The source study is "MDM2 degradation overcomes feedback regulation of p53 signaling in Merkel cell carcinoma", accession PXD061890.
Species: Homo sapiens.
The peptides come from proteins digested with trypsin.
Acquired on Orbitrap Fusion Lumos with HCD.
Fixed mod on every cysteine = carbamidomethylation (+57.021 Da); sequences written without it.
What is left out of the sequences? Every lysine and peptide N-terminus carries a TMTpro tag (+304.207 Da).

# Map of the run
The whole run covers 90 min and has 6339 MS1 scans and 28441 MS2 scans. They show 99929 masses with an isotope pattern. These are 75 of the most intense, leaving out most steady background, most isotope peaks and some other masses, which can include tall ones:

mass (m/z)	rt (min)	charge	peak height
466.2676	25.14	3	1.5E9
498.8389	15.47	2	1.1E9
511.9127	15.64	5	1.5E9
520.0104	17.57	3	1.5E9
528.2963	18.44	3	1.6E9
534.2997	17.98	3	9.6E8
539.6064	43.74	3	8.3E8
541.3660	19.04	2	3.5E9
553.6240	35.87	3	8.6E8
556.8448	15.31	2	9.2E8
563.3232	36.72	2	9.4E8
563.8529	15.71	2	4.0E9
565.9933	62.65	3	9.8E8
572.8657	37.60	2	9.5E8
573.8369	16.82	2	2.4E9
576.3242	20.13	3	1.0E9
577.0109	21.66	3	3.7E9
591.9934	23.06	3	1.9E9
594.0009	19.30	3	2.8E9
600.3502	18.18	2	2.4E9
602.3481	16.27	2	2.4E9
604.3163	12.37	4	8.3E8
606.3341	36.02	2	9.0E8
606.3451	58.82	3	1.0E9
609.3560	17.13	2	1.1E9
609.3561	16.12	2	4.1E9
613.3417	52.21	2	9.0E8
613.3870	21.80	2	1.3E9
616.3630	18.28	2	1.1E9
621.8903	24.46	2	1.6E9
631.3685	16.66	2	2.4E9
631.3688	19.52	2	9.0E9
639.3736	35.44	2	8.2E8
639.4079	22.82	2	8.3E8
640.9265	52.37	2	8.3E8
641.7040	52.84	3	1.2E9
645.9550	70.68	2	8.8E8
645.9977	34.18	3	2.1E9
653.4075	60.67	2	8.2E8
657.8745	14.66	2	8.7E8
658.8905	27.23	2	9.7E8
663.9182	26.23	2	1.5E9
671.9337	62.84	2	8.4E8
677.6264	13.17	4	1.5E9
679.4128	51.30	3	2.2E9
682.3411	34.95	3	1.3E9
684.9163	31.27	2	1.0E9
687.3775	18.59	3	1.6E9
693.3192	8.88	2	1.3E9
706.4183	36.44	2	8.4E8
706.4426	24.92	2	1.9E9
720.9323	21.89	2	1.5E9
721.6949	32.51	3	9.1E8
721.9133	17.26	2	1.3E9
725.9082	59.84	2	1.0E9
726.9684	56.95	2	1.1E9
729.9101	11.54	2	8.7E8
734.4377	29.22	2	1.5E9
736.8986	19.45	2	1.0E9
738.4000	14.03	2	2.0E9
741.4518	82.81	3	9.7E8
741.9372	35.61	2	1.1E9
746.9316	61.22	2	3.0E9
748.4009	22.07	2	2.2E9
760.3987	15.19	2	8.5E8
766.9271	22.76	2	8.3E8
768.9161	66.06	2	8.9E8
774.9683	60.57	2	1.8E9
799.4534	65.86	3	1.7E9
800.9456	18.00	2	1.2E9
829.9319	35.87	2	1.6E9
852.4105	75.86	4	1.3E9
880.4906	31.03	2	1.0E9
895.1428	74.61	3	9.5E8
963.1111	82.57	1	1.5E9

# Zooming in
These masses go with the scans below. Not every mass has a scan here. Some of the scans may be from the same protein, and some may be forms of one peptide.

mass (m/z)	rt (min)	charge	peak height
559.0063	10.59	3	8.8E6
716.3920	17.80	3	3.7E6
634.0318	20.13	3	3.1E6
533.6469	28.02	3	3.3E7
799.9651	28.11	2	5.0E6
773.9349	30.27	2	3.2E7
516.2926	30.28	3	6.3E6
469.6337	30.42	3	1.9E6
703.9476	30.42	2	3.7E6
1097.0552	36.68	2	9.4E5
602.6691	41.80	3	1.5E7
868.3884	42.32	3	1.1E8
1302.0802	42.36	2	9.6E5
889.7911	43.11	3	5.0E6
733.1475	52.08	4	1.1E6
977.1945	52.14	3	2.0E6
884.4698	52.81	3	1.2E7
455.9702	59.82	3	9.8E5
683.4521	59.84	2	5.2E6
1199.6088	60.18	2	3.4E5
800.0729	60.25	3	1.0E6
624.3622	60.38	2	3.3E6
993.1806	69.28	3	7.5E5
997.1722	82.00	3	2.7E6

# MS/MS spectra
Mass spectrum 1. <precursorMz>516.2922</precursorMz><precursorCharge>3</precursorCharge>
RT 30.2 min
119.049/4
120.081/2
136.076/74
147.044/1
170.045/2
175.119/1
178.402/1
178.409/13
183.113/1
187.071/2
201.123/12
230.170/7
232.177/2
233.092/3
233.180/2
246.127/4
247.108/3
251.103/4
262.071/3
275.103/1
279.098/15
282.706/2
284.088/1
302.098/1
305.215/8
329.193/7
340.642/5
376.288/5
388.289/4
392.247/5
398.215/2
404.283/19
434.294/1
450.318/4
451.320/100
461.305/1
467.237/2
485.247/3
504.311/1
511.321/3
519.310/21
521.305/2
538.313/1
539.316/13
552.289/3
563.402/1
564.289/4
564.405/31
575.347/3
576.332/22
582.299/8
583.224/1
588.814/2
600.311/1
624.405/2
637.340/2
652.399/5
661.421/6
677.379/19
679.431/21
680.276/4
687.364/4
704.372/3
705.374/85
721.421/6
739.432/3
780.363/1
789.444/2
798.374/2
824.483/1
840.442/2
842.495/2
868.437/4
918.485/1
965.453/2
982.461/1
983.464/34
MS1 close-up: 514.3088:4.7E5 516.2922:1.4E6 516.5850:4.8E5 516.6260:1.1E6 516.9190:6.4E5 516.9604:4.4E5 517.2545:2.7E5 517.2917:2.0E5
Fragment annotation: y1 +K 451.320, y2 +L 564.405, y2(2+) 282.706, y3 +D 679.431, y4 +Y 842.495, b1 +V 404.283, b2 +D 519.310, b3 +G 576.332, b4 +E 705.374, b5 +Y 868.437, b6 +D 983.464, y1-17 434.294, y3-18 661.421, y4-18 824.483, b4-18 687.364, b6-18 965.453, a1 376.288, a4 677.379, a5 840.442, GE internal 187.071, YD-28 internal 251.103, YD internal 279.098, DGE-18 internal 284.088, DGE internal 302.098, imm(Y) 136.076, intact tag 305.215
Rank 1: VDGEYDLK
Est. probability: 0.99
Source protein: Vacuolar protein sorting-associated protein 33B (VPS33B, Q9H267)

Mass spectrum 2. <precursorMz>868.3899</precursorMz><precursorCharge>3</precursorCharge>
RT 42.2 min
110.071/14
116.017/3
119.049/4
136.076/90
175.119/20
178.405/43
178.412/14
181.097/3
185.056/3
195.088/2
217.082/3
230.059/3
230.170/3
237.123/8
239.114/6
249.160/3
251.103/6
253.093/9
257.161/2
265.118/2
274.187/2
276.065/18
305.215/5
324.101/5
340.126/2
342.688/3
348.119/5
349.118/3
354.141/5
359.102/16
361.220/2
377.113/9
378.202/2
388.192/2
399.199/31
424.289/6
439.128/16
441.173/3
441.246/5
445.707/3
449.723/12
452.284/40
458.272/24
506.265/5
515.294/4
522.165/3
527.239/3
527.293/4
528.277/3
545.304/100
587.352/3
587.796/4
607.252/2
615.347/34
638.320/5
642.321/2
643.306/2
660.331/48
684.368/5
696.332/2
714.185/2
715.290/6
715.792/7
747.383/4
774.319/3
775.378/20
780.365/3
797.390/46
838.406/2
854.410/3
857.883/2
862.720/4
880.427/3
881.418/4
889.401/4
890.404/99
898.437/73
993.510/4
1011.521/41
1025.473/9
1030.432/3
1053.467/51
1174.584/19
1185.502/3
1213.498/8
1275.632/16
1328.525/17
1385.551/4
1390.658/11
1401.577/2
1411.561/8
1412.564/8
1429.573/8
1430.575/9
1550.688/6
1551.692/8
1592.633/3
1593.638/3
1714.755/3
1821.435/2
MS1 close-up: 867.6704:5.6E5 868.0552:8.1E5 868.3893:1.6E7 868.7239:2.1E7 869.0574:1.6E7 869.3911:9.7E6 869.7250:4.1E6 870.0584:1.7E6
Fragment annotation: y1 +R 175.119, y2 +V 274.187, y3 +S 361.220, y4 +P 458.272, y5 +S 545.304, y6 +D 660.331, y7 +H 797.390, y7(2+) 399.199, y8 +T 898.437, y8(2+) 449.723, y9 +L 1011.521, y9(2+) 506.265, y10 +Y 1174.584, y10(2+) 587.796, y11 +T 1275.632, y11(2+) 638.320, y12 +D 1390.658, y13 +C 1550.688, b1 +F 452.284, b2 +Y 615.347, b3 +C 775.378, b4 +D 890.404, b5 +Y 1053.467, b6 +C 1213.498, b7 +D 1328.525, b8 +T 1429.573, b9 +Y 1592.633, y2-17 257.161, y4-17 441.246, y5-18 527.293, y5-17 528.277, y6-18 642.321, y6-17 643.306, y7-17 780.365, y8-18 880.427, y8-17 881.418, y9-18 993.510, b8-18 1411.561, a1 424.289, a2 587.352, a3 747.383, a5 1025.473, a6 1185.502, a8 1401.577, prec-17(3+) 862.720, DT internal 217.082, TY-28 internal 237.123, TH internal 239.114, HD internal 253.093, TY internal 265.118, CD internal 276.065, YC internal 324.101, HDS internal 340.126, THD internal 354.141, CDT-18 internal 359.102, CDT internal 377.113, TYL internal 378.202, YCD internal 439.128, THDS internal 441.173, imm(H) 110.071, imm(Y) 136.076, intact tag 305.215, b8-18 isotope 1412.564, b8 isotope 1430.575, y13 isotope 1551.692, b9 isotope 1593.638
Rank 1: FYCDYCDTYLTHDSPSVR
Est. probability: 0.99
Source protein: U1 small nuclear ribonucleoprotein C (SNRPC, P09234)

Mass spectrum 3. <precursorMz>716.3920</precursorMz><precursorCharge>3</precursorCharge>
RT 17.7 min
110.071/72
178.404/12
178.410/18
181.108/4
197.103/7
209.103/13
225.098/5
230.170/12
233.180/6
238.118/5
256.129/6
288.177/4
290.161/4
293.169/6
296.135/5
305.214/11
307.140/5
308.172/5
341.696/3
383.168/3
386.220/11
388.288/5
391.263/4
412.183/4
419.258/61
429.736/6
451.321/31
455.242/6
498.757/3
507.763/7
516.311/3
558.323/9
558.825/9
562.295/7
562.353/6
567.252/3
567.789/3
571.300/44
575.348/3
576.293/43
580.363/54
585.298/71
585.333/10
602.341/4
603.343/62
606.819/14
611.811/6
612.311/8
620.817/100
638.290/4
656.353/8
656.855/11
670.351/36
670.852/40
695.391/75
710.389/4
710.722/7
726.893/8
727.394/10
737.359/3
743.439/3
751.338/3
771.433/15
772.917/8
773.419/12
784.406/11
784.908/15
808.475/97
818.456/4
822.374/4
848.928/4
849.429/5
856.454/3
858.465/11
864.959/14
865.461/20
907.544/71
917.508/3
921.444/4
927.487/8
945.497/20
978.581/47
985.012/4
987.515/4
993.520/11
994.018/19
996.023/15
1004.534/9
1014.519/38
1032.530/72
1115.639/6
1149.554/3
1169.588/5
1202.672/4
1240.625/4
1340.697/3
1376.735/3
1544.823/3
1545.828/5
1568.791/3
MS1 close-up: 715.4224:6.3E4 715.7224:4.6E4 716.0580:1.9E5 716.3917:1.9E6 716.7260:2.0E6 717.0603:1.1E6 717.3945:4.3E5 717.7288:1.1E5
Fragment annotation: y1 +K 451.321, y2 +E 580.363, y3 +D 695.391, y4 +L 808.475, y5 +V 907.544, y6 +A 978.581, y7 +H 1115.639, y7(2+) 558.323, y8 +S 1202.672, y10 +SS 1376.735, y12 +PA 1544.823, y12(2+) 772.917, y14(2+) +PS 864.959, b1 +N 419.258, b2 +P 516.311, b3 +S 603.343, b5 +PA 771.433, b6 +S 858.465, b7 +S 945.497, b8 +S 1032.530, b9 +H 1169.588, b9(2+) 585.298, b10 +A 1240.625, b10(2+) 620.817, b11(2+) +V 670.351, b12(2+) +L 726.893, b13(2+) +D 784.406, b14(2+) +E 848.928, y2-18 562.353, y14-17(2+) 856.454, b3-18 585.333, b7-18 927.487, b8-18 1014.519, b9-18(2+) 576.293, b10-18(2+) 611.811, a1 391.263, a3 575.348, a5 743.439, a7 917.508, a8 1004.534, prec-18(3+) 710.389, prec-17(3+) 710.722, HA-28 internal 181.108, SH-28 internal 197.103, HA internal 209.103, SH internal 225.098, SPA-18 internal 238.118, SPA internal 256.129, SHA internal 296.135, HAV internal 308.172, SSHA internal 383.168, PASSSH internal 567.252, imm(H) 110.071, intact tag 305.214, y7(2+) isotope 558.825, b10-18(2+) isotope 612.311, b11(2+) isotope 670.852, b12(2+) isotope 727.394, y12(2+) isotope 773.419, b13(2+) isotope 784.908, b14(2+) isotope 849.429, y14(2+) isotope 865.461, y12 isotope 1545.828
Rank 1: NPSPASSSHAVLDEK
Est. probability: 0.99
Source protein: Zinc finger and BTB domain-containing protein 21 (ZBTB21, Q9ULJ3)

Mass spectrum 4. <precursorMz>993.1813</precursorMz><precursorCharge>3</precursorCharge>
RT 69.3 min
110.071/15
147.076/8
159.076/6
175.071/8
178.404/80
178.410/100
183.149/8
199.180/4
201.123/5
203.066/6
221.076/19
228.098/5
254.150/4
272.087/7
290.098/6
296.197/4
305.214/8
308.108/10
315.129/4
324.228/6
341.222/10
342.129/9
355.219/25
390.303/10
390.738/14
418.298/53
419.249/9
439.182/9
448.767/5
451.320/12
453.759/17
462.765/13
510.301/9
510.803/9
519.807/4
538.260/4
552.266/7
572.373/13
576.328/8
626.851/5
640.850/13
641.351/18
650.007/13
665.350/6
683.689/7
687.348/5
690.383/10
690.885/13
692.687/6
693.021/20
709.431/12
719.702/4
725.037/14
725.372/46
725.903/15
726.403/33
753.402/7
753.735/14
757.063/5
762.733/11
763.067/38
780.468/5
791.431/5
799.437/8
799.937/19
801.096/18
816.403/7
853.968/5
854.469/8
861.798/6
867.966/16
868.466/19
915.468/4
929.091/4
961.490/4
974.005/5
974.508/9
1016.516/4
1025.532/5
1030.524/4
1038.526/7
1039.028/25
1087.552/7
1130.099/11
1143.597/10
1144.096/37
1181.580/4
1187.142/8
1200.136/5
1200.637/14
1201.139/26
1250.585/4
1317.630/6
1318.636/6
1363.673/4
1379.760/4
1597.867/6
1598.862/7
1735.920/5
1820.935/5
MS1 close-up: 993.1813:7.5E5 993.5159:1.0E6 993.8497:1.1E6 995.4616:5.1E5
Fragment annotation: y2 +SD 221.076, y3 +S 308.108, b1 +L 418.298, b3 +PG 572.373, b4 +H 709.431, b4(2+) 355.219, b5 +A 780.468, b5(2+) 390.738, b6(2+) +G 419.249, b7(2+) +S 462.765, b9(2+) +IN 576.328, b10(2+) +E 640.850, b11 +V 1379.760, b11(2+) 690.383, b12(2+) +A 725.903, b13 +F 1597.867, b13(2+) 799.437, b14(2+) +H 867.966, b16(2+) +PD 974.005, b17(2+) +E 1038.526, b19(2+) +PI 1143.597, b20(2+) +I 1200.136, y2-18 203.066, y3-18 290.098, b7-18(2+) 453.759, b8-18(2+) 510.301, a1 390.303, PII internal 324.228, PDE internal 342.129, PDEP internal 439.182, PDEPI internal 552.266, PDEPII internal 665.350, imm(H) 110.071, intact tag 305.214, b8-18(2+) isotope 510.803, b10(2+) isotope 641.351, b11(2+) isotope 690.885, b14(2+) isotope 868.466, b16(2+) isotope 974.508, b20(2+) isotope 1200.637, b20(2+) 2nd isotope 1201.139, b13 isotope 1598.862
Rank 1: LPGHAGSINEVAFHPDEPIIISASSD
Est. probability: 0.99
Source protein: U5 small nuclear ribonucleoprotein 40 kDa protein (SNRNP40, Q96DI7)

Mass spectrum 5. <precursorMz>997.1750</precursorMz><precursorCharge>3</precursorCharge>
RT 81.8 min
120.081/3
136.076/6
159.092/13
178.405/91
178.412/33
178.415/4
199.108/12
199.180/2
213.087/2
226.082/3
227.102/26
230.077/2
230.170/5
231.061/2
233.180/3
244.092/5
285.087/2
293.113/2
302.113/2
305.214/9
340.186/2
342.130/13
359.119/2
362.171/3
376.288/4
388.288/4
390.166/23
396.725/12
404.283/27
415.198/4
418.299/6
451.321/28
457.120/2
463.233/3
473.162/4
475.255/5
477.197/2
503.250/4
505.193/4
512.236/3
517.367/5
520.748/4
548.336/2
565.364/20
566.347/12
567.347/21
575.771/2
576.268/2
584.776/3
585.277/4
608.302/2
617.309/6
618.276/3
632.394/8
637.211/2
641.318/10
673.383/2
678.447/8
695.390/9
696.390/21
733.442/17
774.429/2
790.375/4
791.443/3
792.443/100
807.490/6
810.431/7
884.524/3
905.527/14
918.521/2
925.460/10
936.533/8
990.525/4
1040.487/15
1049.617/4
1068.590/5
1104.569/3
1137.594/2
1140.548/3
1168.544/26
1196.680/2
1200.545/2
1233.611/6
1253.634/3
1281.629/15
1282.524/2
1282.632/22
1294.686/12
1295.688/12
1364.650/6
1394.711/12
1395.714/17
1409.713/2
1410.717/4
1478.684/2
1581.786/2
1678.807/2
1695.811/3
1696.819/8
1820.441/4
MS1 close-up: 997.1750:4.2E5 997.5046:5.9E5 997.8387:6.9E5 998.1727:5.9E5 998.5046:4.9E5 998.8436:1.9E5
Fragment annotation: y1 +K 451.321, y2 +D 566.347, y3 +E 695.390, y4 +P 792.443, y4(2+) 396.725, y5 +L 905.527, y6 +Y 1068.590, y8 +PE 1294.686, y9 +D 1409.713, b1 +V 404.283, b2 +Y 567.347, b3 +E 696.390, b4 +N 810.431, b5 +D 925.460, b6 +D 1040.487, b7 +Q 1168.544, b8 +L 1281.629, b9 +L 1394.711, b11 +WD 1695.811, y2-18 548.336, y4-18 774.429, b11-17 1678.807, a1 376.288, a7 1140.548, a8 1253.634, PE-28 internal 199.108, DP internal 213.087, EN-18 internal 226.082, PE internal 227.102, ND internal 230.077, DD internal 231.061, EN internal 244.092, YE internal 293.113, WD internal 302.113, LPE internal 340.186, DPE internal 342.130, END internal 359.119, PEY internal 390.166, LWD internal 415.198, NDDQ internal 473.162, PEYL internal 503.250, DPEY internal 505.193, imm(Y) 136.076, imm(W) 159.092, intact tag 305.214, b8 isotope 1282.632, y8 isotope 1295.688, b9 isotope 1395.714
Rank 1: VYENDDQLLWDPEYLPEDK
Est. probability: 0.99
Source protein: Mesoderm induction early response protein 1 (MIER1, Q8N108)
Likely also present: IVDTPCNEMNTDTFLEEINK (3+, m/z 997.84): b2 517.367, y2 565.364, b3 632.394, y3 678.447, b4 733.442, y4 807.490, y5 936.533, b6 990.525, y6 1049.617, b7 1104.569, y7 1196.680, b8 1233.611, b9 1364.650

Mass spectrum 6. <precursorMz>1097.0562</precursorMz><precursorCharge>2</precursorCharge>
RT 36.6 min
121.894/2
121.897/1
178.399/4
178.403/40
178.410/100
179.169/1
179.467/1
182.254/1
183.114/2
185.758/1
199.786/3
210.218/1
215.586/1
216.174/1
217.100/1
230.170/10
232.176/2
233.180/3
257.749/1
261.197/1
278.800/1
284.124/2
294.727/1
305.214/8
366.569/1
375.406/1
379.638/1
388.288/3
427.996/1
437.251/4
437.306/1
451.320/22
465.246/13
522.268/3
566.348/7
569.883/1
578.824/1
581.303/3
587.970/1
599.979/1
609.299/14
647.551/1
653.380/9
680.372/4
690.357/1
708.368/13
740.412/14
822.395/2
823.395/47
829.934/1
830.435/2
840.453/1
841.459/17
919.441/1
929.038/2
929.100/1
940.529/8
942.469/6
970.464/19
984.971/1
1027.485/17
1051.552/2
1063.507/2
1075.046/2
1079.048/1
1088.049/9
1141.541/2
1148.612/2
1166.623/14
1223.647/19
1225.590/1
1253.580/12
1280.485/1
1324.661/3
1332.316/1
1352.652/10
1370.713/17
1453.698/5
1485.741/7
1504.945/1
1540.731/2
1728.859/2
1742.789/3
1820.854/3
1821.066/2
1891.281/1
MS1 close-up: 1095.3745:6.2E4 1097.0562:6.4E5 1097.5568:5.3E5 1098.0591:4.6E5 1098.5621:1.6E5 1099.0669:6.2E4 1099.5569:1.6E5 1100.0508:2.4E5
Fragment annotation: y1 +K 451.320, y2 +D 566.348, y3 +S 653.380, y4 +S 740.412, y5 +T 841.459, y6 +V 940.529, y8 +PE 1166.623, y9 +G 1223.647, y10 +F 1370.713, y11 +D 1485.741, y14 +GSV 1728.859, b1 +C 465.246, b2 +G 522.268, b3 +S 609.299, b4 +V 708.368, b5 +D 823.395, b6 +F 970.464, b7 +G 1027.485, b9 +PE 1253.580, b10 +V 1352.652, b11 +T 1453.698, b12 +S 1540.731, b14 +SD 1742.789, y7-18 1051.552, y8-18 1148.612, b4-18 690.357, a1 437.251, a3 581.303, a4 680.372, a6 942.469, a9 1225.590, a10 1324.661, prec-18(2+) 1088.049, GPE internal 284.124, intact tag 305.214
Rank 1: CGSVDFGPEVTSSDK
Est. probability: 0.99
Source protein: Vacuolar protein sorting-associated protein 33B (VPS33B, Q9H267)

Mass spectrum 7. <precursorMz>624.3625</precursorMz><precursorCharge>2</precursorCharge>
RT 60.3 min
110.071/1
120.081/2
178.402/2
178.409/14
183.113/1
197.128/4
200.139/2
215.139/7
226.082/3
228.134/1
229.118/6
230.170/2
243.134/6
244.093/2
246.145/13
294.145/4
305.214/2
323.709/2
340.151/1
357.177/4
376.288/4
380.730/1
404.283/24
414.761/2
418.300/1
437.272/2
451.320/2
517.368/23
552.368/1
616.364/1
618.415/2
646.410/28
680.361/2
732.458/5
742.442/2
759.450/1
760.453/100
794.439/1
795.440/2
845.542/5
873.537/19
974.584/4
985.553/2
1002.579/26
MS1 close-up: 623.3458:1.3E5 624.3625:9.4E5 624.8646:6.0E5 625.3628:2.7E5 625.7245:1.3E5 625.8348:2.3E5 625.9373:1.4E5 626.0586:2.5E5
Fragment annotation: y2 +LN 246.145, b1 +V 404.283, b2 +L 517.368, b3 +E 646.410, b4 +N 760.453, b5 +I 873.537, b6 +E 1002.579, y2-18 228.134, y2-17 229.118, y3-18 357.177, b4-18 742.442, b6-17 985.553, a1 376.288, a3 618.415, a4 732.458, a5 845.542, a6 974.584, LE-28 internal 215.139, EN-18 internal 226.082, LE internal 243.134, EN internal 244.093, intact tag 305.214
Rank 1: VLENIELN
Est. probability: 0.99
Source protein: Eukaryotic translation initiation factor 3 subunit L (EIF3L, Q9Y262)

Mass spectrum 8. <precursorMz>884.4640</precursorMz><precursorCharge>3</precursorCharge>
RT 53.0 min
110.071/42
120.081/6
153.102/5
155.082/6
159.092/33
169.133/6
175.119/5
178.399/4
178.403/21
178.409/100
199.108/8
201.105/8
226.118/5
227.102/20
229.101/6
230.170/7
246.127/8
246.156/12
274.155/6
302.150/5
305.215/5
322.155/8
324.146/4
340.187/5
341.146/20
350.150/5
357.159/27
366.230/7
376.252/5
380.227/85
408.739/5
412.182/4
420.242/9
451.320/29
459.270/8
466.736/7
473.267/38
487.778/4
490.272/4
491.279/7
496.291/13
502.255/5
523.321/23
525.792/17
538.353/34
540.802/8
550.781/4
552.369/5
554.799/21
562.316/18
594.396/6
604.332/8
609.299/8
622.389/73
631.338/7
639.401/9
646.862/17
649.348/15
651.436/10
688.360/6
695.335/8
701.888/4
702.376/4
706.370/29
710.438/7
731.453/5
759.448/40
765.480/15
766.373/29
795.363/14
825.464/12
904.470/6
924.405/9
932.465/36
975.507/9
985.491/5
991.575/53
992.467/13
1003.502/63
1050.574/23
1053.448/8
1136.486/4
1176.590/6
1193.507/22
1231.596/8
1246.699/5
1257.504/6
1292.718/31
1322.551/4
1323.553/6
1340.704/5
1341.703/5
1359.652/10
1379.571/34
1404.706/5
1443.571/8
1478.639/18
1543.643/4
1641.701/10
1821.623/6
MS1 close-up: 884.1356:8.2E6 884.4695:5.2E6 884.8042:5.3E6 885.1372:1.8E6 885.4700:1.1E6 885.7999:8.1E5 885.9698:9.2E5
Fragment annotation: y1 +K 451.320, y2 +S 538.353, y3 +L 651.436, y4 +N 765.480, y6 +PE 991.575, y6(2+) 496.291, y9 +PGF 1292.718, y9(2+) 646.862, b1 +D 420.242, b2 +A 491.279, b3 +A 562.316, b4 +S 649.348, b5 +G 706.370, b7 +PE 932.465, b8 +A 1003.502, b10 +PM 1231.596, b11 +Q 1359.652, y6-17(2+) 487.778, y10-18(2+) 701.888, y10-17(2+) 702.376, b2-18 473.267, b4-18 631.338, b5-18 688.360, b8-18 985.491, a7 904.470, a8 975.507, PGF internal 302.150, PEN internal 341.146, PMQ internal 357.159, imm(F) 120.081, intact tag 305.215
Rank 1: DAASGPEAPMQPGFPENLSK
Est. probability: 0.99
Source protein: 2-aminoethanethiol dioxygenase (ADO, Q96SZ5)

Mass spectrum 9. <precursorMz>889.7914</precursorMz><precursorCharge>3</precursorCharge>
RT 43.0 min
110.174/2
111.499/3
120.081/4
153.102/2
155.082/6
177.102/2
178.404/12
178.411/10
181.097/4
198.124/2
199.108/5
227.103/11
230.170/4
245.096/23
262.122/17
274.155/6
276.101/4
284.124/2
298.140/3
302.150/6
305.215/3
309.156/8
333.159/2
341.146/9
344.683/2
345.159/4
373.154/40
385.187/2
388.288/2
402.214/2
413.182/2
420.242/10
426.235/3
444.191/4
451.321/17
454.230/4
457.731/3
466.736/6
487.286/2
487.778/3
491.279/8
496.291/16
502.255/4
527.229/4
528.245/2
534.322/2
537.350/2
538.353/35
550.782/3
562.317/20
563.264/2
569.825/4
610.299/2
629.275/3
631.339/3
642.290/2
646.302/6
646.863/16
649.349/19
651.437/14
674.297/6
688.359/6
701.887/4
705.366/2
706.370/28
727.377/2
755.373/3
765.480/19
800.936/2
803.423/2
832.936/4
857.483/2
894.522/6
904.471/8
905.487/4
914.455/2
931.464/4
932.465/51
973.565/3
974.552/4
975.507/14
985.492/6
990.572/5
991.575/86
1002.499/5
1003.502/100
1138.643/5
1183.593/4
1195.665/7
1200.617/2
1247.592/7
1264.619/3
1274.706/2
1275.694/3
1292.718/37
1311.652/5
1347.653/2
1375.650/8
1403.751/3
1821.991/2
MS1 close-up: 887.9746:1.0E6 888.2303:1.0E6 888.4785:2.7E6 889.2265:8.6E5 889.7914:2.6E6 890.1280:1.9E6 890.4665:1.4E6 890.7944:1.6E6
Against scan 8, this peptide measures about 15.98 Da heavier. Shared peaks include scan 8's y1, y2, y3, y4, y6, y6(2+), y9 and y9(2+). Shifted by that mass: that scan's b10 to 1247.592, b11 to 1375.650.
Fragment annotation: y1 +K 451.321, y2 +S 538.353, y3 +L 651.437, y4 +N 765.480, y5 +E 894.522, y6 +P 991.575, y6(2+) 496.291, y7 +F 1138.643, y7(2+) 569.825, y8 +G 1195.665, y9 +P 1292.718, y9(2+) 646.863, y12(2+) +PM(ox)Q 832.936, b1 +D 420.242, b2 +A 491.279, b3 +A 562.317, b4 +S 649.349, b5 +G 706.370, b6 +P 803.423, b7 +E 932.465, b8 +A 1003.502, b10 +PM(ox) 1247.592, b11 +Q 1375.650, y6-18 973.565, y6-17 974.552, y6-18(2+) 487.286, y6-17(2+) 487.778, y9-18 1274.706, y9-17 1275.694, y10-17 1403.751, y10-18(2+) 701.887, y12-64(2+) 800.936, b4-18 631.339, b5-18 688.359, b7-18 914.455, b8-18 985.492, b10-64 1183.593, b11-64 1311.652, a3 534.322, a7 904.471, a8 975.507, a11 1347.653, GP internal 155.082, PE-28 internal 199.108, PE internal 227.103, PM(ox) internal 245.096, M(ox)Q internal 276.101, GPE internal 284.124, PEA internal 298.140, PGF internal 302.150, PEN internal 341.146, PM(ox)Q internal 373.154, APM(ox)Q internal 444.191, PENL internal 454.230, PM(ox)QPG internal 527.229, PGFPE internal 528.245, PGFPEN internal 642.290, PM(ox)QPGF internal 674.297, imm(F) 120.081, intact tag 305.215
Rank 1: DAASGPEAPM(ox)QPGFPENLSK
Est. probability: 0.99
Source protein: 2-aminoethanethiol dioxygenase (ADO, Q96SZ5)

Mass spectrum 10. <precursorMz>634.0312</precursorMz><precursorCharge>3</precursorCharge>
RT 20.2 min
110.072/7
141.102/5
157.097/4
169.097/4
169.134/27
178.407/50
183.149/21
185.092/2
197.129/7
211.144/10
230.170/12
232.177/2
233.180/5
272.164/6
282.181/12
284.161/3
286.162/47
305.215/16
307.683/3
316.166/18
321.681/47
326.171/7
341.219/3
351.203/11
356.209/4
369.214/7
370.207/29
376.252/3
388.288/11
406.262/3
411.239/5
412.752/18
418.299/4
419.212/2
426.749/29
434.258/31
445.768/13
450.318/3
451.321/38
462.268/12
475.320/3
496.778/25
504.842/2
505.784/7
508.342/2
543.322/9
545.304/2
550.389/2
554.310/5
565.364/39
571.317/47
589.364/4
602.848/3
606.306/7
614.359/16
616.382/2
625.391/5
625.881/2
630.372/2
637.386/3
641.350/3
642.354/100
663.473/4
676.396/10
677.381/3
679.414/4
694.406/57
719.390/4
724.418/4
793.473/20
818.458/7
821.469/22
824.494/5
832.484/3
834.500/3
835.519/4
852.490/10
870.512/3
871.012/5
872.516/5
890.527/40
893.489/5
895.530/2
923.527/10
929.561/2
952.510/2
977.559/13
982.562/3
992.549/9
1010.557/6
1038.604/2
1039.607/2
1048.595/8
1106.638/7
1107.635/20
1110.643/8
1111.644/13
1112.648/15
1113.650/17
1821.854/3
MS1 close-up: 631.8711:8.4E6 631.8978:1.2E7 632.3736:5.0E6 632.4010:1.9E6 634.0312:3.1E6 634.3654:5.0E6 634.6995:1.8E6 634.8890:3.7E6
Fragment annotation: y1 +K 451.321, y2 +N 565.364, y3 +E 694.406, y4 +V 793.473, y5 +P 890.527, y5(2+) 445.768, y6 +S 977.559, y7 +A 1048.595, b1 +E 434.258, b2 +H 571.317, b2(2+) 286.162, b3 +A 642.354, b3(2+) 321.681, b4(2+) +P 370.207, b5 +L 852.490, b5(2+) 426.749, b6 +A 923.527, b6(2+) 462.268, b7 +S 1010.557, b7(2+) 505.784, b8(2+) +P 554.310, y3-18 676.396, y3-17 677.381, y5-18 872.516, b7-18 992.549, b7-18(2+) 496.778, b8-18(2+) 545.304, a1 406.262, a2 543.322, a3 614.359, a5 824.494, a6 895.530, a7 982.562, AP-28 internal 141.102, SP-28 internal 157.097, AP internal 169.097, PV-28 internal 169.134, PL-28 internal 183.149, SP internal 185.092, PV internal 197.129, PL internal 211.144, APL internal 282.181, SPV internal 284.161, PVE internal 326.171, PLAS internal 369.214, imm(H) 110.072, intact tag 305.215
Rank 1: EHAPLASPVENK
Est. probability: 0.99
Source protein: Zinc finger and BTB domain-containing protein 21 (ZBTB21, Q9ULJ3)

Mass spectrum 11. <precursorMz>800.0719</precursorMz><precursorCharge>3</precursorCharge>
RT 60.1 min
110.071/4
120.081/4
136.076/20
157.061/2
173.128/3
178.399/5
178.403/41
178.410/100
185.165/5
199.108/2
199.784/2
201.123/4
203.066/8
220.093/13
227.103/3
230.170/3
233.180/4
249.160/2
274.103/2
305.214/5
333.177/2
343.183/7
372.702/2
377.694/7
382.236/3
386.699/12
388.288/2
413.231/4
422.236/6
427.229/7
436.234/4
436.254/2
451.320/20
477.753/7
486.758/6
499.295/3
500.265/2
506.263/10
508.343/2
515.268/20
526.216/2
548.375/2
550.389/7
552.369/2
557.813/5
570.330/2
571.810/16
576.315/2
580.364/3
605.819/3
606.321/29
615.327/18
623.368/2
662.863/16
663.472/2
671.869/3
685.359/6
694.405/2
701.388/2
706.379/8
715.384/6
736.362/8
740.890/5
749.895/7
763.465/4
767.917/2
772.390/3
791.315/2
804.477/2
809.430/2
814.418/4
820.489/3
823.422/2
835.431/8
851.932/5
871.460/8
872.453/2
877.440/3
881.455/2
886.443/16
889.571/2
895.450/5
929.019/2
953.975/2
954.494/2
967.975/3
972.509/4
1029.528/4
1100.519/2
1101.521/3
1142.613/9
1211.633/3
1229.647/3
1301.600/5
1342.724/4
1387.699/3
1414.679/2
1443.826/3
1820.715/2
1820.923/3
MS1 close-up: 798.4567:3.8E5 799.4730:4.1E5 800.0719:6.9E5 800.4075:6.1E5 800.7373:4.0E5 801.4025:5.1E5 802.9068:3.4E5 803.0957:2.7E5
Fragment annotation: y2 +SN 220.093, y3 +L 333.177, b2 +GH 499.295, b3 +A 570.330, b4 +D 685.359, b4(2+) 343.183, b5 +S 772.390, b5(2+) 386.699, b6 +V 871.460, b6(2+) 436.234, b7 +T 972.509, b7(2+) 486.758, b8 +G 1029.528, b8(2+) 515.268, b9 +L 1142.613, b9(2+) 571.810, b10 +S 1229.647, b10(2+) 615.327, b11 +L 1342.724, b11(2+) 671.869, b12(2+) +S 715.384, b14(2+) +SE 823.422, b15(2+) +G 851.932, b16(2+) +S 895.450, y2-17 203.066, b5-18(2+) 377.694, b6-18(2+) 427.229, b7-18 954.494, b7-18(2+) 477.753, b8-18(2+) 506.263, b10-18 1211.633, b10-18(2+) 606.321, b11-18(2+) 662.863, b12-18(2+) 706.379, b13-18(2+) 749.895, b14-18(2+) 814.418, b16-18(2+) 886.443, b17-18(2+) 967.975, VT-28 internal 173.128, VT internal 201.123, ADS internal 274.103, imm(H) 110.071, imm(Y) 136.076, intact tag 305.214
Rank 1: GHADSVTGLSLSSEGSYLLSN
Est. probability: 0.99
Source protein: U5 small nuclear ribonucleoprotein 40 kDa protein (SNRNP40, Q96DI7)

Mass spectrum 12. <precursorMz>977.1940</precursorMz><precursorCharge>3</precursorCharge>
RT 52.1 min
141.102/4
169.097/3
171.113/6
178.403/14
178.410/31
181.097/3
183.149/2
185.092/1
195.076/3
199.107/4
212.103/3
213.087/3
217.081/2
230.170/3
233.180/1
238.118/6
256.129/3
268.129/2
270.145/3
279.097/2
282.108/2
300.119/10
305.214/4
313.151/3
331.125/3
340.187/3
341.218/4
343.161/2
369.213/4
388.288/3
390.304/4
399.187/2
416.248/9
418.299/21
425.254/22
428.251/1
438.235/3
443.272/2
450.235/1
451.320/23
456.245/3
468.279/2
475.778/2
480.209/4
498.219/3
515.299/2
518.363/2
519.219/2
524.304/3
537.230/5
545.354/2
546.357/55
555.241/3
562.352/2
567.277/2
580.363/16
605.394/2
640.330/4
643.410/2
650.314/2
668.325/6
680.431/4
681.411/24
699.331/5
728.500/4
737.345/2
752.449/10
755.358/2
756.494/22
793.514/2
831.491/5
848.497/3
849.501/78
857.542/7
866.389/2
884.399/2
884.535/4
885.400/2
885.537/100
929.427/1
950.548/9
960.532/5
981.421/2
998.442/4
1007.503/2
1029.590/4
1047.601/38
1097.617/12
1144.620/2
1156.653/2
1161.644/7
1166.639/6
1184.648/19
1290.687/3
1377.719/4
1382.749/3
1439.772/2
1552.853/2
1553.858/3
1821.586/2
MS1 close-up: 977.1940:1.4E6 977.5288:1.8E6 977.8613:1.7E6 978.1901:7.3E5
Fragment annotation: y1 +K 451.320, y2 +E 580.363, y3 +T 681.411, y4 +A 752.449, y5 +P 849.501, y5(2+) 425.254, y6 +T 950.548, y6(2+) 475.778, y7 +P 1047.601, y7(2+) 524.304, y8 +N 1161.644, y9 +E 1290.687, y10 +S 1377.719, b1 +I 418.299, b2 +Q 546.357, b3 +P 643.410, b4 +L 756.494, b5 +E 885.537, b7 +PD 1097.617, b8 +S 1184.648, b10 +PT 1382.749, b11 +G 1439.772, b12 +L 1552.853, y2-18 562.352, y5-18 831.491, y5-18(2+) 416.248, y7-18 1029.590, y7-18(2+) 515.299, y8-17 1144.620, b8-18 1166.639, a1 390.304, a2 518.363, a4 728.500, a5 857.542, a8 1156.653, PA-28 internal 141.102, PA internal 169.097, GL internal 171.113, PT-18 internal 181.097, SP internal 185.092, PT internal 199.107, NP internal 212.103, PD internal 213.087, SE internal 217.081, PTG-18 internal 238.118, PTG internal 256.129, TPA internal 270.145, PDS-18 internal 282.108, PDS internal 300.119, NPT internal 313.151, SEN internal 331.125, PLE internal 340.187, SPTG internal 343.161, PTGL internal 369.213, PATE internal 399.187, PTGLS internal 456.245, PDSPT internal 498.219, PDSPTG internal 555.241, intact tag 305.214, b12 isotope 1553.858
Rank 1: IQPLEPDSPTGLSENPTPATEK
Est. probability: 0.99
Source protein: Zinc finger and BTB domain-containing protein 21 (ZBTB21, Q9ULJ3)

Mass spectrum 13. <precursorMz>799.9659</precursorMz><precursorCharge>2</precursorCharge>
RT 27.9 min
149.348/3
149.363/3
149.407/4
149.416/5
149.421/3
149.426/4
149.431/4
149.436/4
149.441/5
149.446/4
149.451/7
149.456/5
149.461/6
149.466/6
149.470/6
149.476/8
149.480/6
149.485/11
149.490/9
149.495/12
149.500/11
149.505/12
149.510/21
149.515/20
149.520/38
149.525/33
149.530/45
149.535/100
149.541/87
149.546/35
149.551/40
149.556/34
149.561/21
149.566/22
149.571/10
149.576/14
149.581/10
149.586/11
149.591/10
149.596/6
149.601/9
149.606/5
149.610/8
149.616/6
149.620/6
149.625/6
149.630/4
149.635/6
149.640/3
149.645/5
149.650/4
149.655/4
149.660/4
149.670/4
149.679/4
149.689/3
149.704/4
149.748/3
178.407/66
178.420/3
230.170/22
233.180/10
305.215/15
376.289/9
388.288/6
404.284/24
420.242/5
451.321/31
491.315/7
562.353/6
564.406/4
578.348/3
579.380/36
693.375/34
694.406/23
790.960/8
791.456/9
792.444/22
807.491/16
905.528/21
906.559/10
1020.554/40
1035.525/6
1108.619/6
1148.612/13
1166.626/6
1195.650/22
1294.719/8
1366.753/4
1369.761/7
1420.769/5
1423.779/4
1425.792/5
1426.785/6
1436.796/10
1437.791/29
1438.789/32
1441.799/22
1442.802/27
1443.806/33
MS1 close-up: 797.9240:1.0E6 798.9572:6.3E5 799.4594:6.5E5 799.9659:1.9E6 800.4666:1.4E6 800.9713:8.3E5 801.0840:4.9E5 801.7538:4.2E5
Fragment annotation: y1 +K 451.321, y2 +Q 579.380, y3 +D 694.406, y4 +I 807.491, y5 +V 906.559, y7 +SD 1108.619, y8 +S 1195.650, b1 +V 404.284, b2 +S 491.315, b3 +S 578.348, b4 +D 693.375, b5 +V 792.444, b6 +I 905.528, b7 +D 1020.554, b8 +Q 1148.612, y2-17 562.353, a1 376.289, prec-18(2+) 790.960, prec-17(2+) 791.456, intact tag 305.215
Rank 1: VSSDVIDQK
Est. probability: 0.99
Source protein: Eukaryotic translation initiation factor 3 subunit L (EIF3L, Q9Y262)

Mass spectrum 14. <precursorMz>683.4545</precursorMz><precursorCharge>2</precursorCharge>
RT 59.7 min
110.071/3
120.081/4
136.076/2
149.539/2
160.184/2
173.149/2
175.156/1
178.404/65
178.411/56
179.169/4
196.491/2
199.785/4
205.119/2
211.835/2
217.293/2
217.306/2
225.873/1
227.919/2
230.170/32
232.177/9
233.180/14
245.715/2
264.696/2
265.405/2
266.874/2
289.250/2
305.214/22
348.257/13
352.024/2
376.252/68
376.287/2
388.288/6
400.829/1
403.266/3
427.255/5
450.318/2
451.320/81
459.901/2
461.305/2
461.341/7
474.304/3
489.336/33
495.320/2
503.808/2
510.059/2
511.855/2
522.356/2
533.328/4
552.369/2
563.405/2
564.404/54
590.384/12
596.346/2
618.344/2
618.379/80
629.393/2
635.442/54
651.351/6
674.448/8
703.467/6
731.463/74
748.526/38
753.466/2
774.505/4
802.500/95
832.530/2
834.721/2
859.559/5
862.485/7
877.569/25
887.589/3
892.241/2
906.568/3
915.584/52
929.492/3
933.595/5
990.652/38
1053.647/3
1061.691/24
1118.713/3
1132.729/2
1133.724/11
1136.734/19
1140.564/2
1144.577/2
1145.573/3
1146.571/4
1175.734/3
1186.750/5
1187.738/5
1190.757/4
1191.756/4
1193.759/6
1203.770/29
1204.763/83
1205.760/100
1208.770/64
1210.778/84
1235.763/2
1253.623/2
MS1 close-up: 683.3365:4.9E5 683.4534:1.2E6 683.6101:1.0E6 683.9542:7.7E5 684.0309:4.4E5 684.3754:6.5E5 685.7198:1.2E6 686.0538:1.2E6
Fragment annotation: y1 +K 451.320, y2 +L 564.404, y3 +A 635.442, y4 +L 748.526, y5 +E 877.569, y6 +L 990.652, b1 +A 376.252, b2 +L 489.336, b3 +E 618.379, b4 +L 731.463, b5 +A 802.500, b6 +L 915.584, y5-18 859.559, a1 348.257, a2 461.341, a3 590.384, a4 703.467, a5 774.505, a6 887.589, prec-18(2+) 674.448, LELA internal 427.255, intact tag 305.214
Rank 1: ALELALK
Est. probability: 0.99
Source protein: Zinc finger and BTB domain-containing protein 21 (ZBTB21, Q9ULJ3) (or a close relative)

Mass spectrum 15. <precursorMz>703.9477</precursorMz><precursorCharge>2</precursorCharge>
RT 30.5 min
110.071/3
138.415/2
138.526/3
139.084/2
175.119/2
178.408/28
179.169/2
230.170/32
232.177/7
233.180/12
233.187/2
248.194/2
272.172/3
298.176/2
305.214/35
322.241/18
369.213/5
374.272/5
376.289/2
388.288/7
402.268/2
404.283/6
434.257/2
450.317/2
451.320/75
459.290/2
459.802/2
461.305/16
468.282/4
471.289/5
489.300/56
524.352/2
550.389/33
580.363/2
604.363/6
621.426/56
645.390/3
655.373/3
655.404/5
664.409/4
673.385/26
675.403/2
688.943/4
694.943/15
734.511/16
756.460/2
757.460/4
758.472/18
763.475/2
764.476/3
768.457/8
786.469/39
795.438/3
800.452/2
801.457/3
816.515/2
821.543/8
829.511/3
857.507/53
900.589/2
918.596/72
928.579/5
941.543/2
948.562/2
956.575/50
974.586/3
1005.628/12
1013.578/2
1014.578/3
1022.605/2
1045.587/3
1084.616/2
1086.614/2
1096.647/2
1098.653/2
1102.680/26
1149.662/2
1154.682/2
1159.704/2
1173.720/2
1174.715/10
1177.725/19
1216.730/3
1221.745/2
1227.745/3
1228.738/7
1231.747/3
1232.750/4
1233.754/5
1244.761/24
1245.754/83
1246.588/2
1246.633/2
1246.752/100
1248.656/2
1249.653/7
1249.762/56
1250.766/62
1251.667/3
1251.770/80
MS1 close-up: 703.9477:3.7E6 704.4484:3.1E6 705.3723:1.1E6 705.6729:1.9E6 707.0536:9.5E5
Fragment annotation: y1 +K 451.320, y2 +V 550.389, y3 +A 621.426, y4 +I 734.511, y5 +S 821.543, y6 +P 918.596, y6(2+) 459.802, y7 +S 1005.628, b1 +P 402.268, b2 +S 489.300, b4 +PS 673.385, b5 +I 786.469, b6 +A 857.507, b7 +V 956.575, y6-18 900.589, b2-18 471.289, b4-18 655.373, b5-18 768.457, a1 374.272, a2 461.305, a4 645.390, a5 758.472, a6 829.511, a7 928.579, prec-18(2+) 694.943, PSI internal 298.176, PSIA internal 369.213, PSIAV internal 468.282, intact tag 305.214
Rank 1: PSPSIAVK
Est. probability: 0.99
Source protein: Zinc finger and BTB domain-containing protein 21 (ZBTB21, Q9ULJ3)

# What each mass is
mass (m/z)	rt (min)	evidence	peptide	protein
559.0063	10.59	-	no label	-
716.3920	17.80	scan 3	NPSPASSSHAVLDEK	ZBTB21
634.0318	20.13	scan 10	EHAPLASPVENK	ZBTB21
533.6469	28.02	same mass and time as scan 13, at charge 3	VSSDVIDQK	EIF3L
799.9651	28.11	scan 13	VSSDVIDQK	EIF3L
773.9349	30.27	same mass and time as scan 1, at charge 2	VDGEYDLK	VPS33B
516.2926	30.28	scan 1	VDGEYDLK	VPS33B
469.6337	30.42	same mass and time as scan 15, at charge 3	PSPSIAVK	ZBTB21
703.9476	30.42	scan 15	PSPSIAVK	ZBTB21
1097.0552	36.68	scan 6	CGSVDFGPEVTSSDK	VPS33B
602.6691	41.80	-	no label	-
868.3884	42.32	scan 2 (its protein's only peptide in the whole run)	FYCDYCDTYLTHDSPSVR	SNRPC (rests on one peptide)
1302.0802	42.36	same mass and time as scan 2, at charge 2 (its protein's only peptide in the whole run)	FYCDYCDTYLTHDSPSVR	SNRPC (rests on one peptide)
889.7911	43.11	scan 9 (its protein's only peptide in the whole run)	DAASGPEAPM(ox)QPGFPENLSK	ADO (rests on one peptide)
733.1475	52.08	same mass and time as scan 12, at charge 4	IQPLEPDSPTGLSENPTPATEK	ZBTB21
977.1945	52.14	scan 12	IQPLEPDSPTGLSENPTPATEK	ZBTB21
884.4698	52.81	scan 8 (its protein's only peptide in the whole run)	DAASGPEAPMQPGFPENLSK	ADO (rests on one peptide)
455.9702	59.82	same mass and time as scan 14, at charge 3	ALELALK	ZBTB21 (or a close relative)
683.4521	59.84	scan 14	ALELALK	ZBTB21 (or a close relative)
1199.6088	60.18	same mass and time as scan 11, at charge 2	GHADSVTGLSLSSEGSYLLSN	SNRNP40
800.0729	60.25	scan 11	GHADSVTGLSLSSEGSYLLSN	SNRNP40
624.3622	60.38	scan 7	VLENIELN	EIF3L
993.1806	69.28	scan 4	LPGHAGSINEVAFHPDEPIIISASSD	SNRNP40
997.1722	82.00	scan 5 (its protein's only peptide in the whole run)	VYENDDQLLWDPEYLPEDK	MIER1 (rests on one peptide)

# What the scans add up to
- Scans 1 and 6: 2 peptides of Vacuolar protein sorting-associated protein 33B (VPS33B, Q9H267). These scans cover residues 259-273 and 497-504 of its 617 residues.
- Scans 3, 10, 12, 14 and 15: 5 peptides of Zinc finger and BTB domain-containing protein 21 (ZBTB21, Q9ULJ3). These scans cover residues 176-183, 267-273, 603-617, 708-719 and 996-1017 of its 1066 residues. 1 of the peptides could also come from a close relative.
- Scans 4 and 11: 2 peptides of U5 small nuclear ribonucleoprotein 40 kDa protein (SNRNP40, Q96DI7). These scans cover residues 233-253 and 323-348 of its 357 residues.
- Scans 7 and 13: 2 peptides of Eukaryotic translation initiation factor 3 subunit L (EIF3L, Q9Y262). These scans cover residues 79-87 and 293-300 of its 564 residues.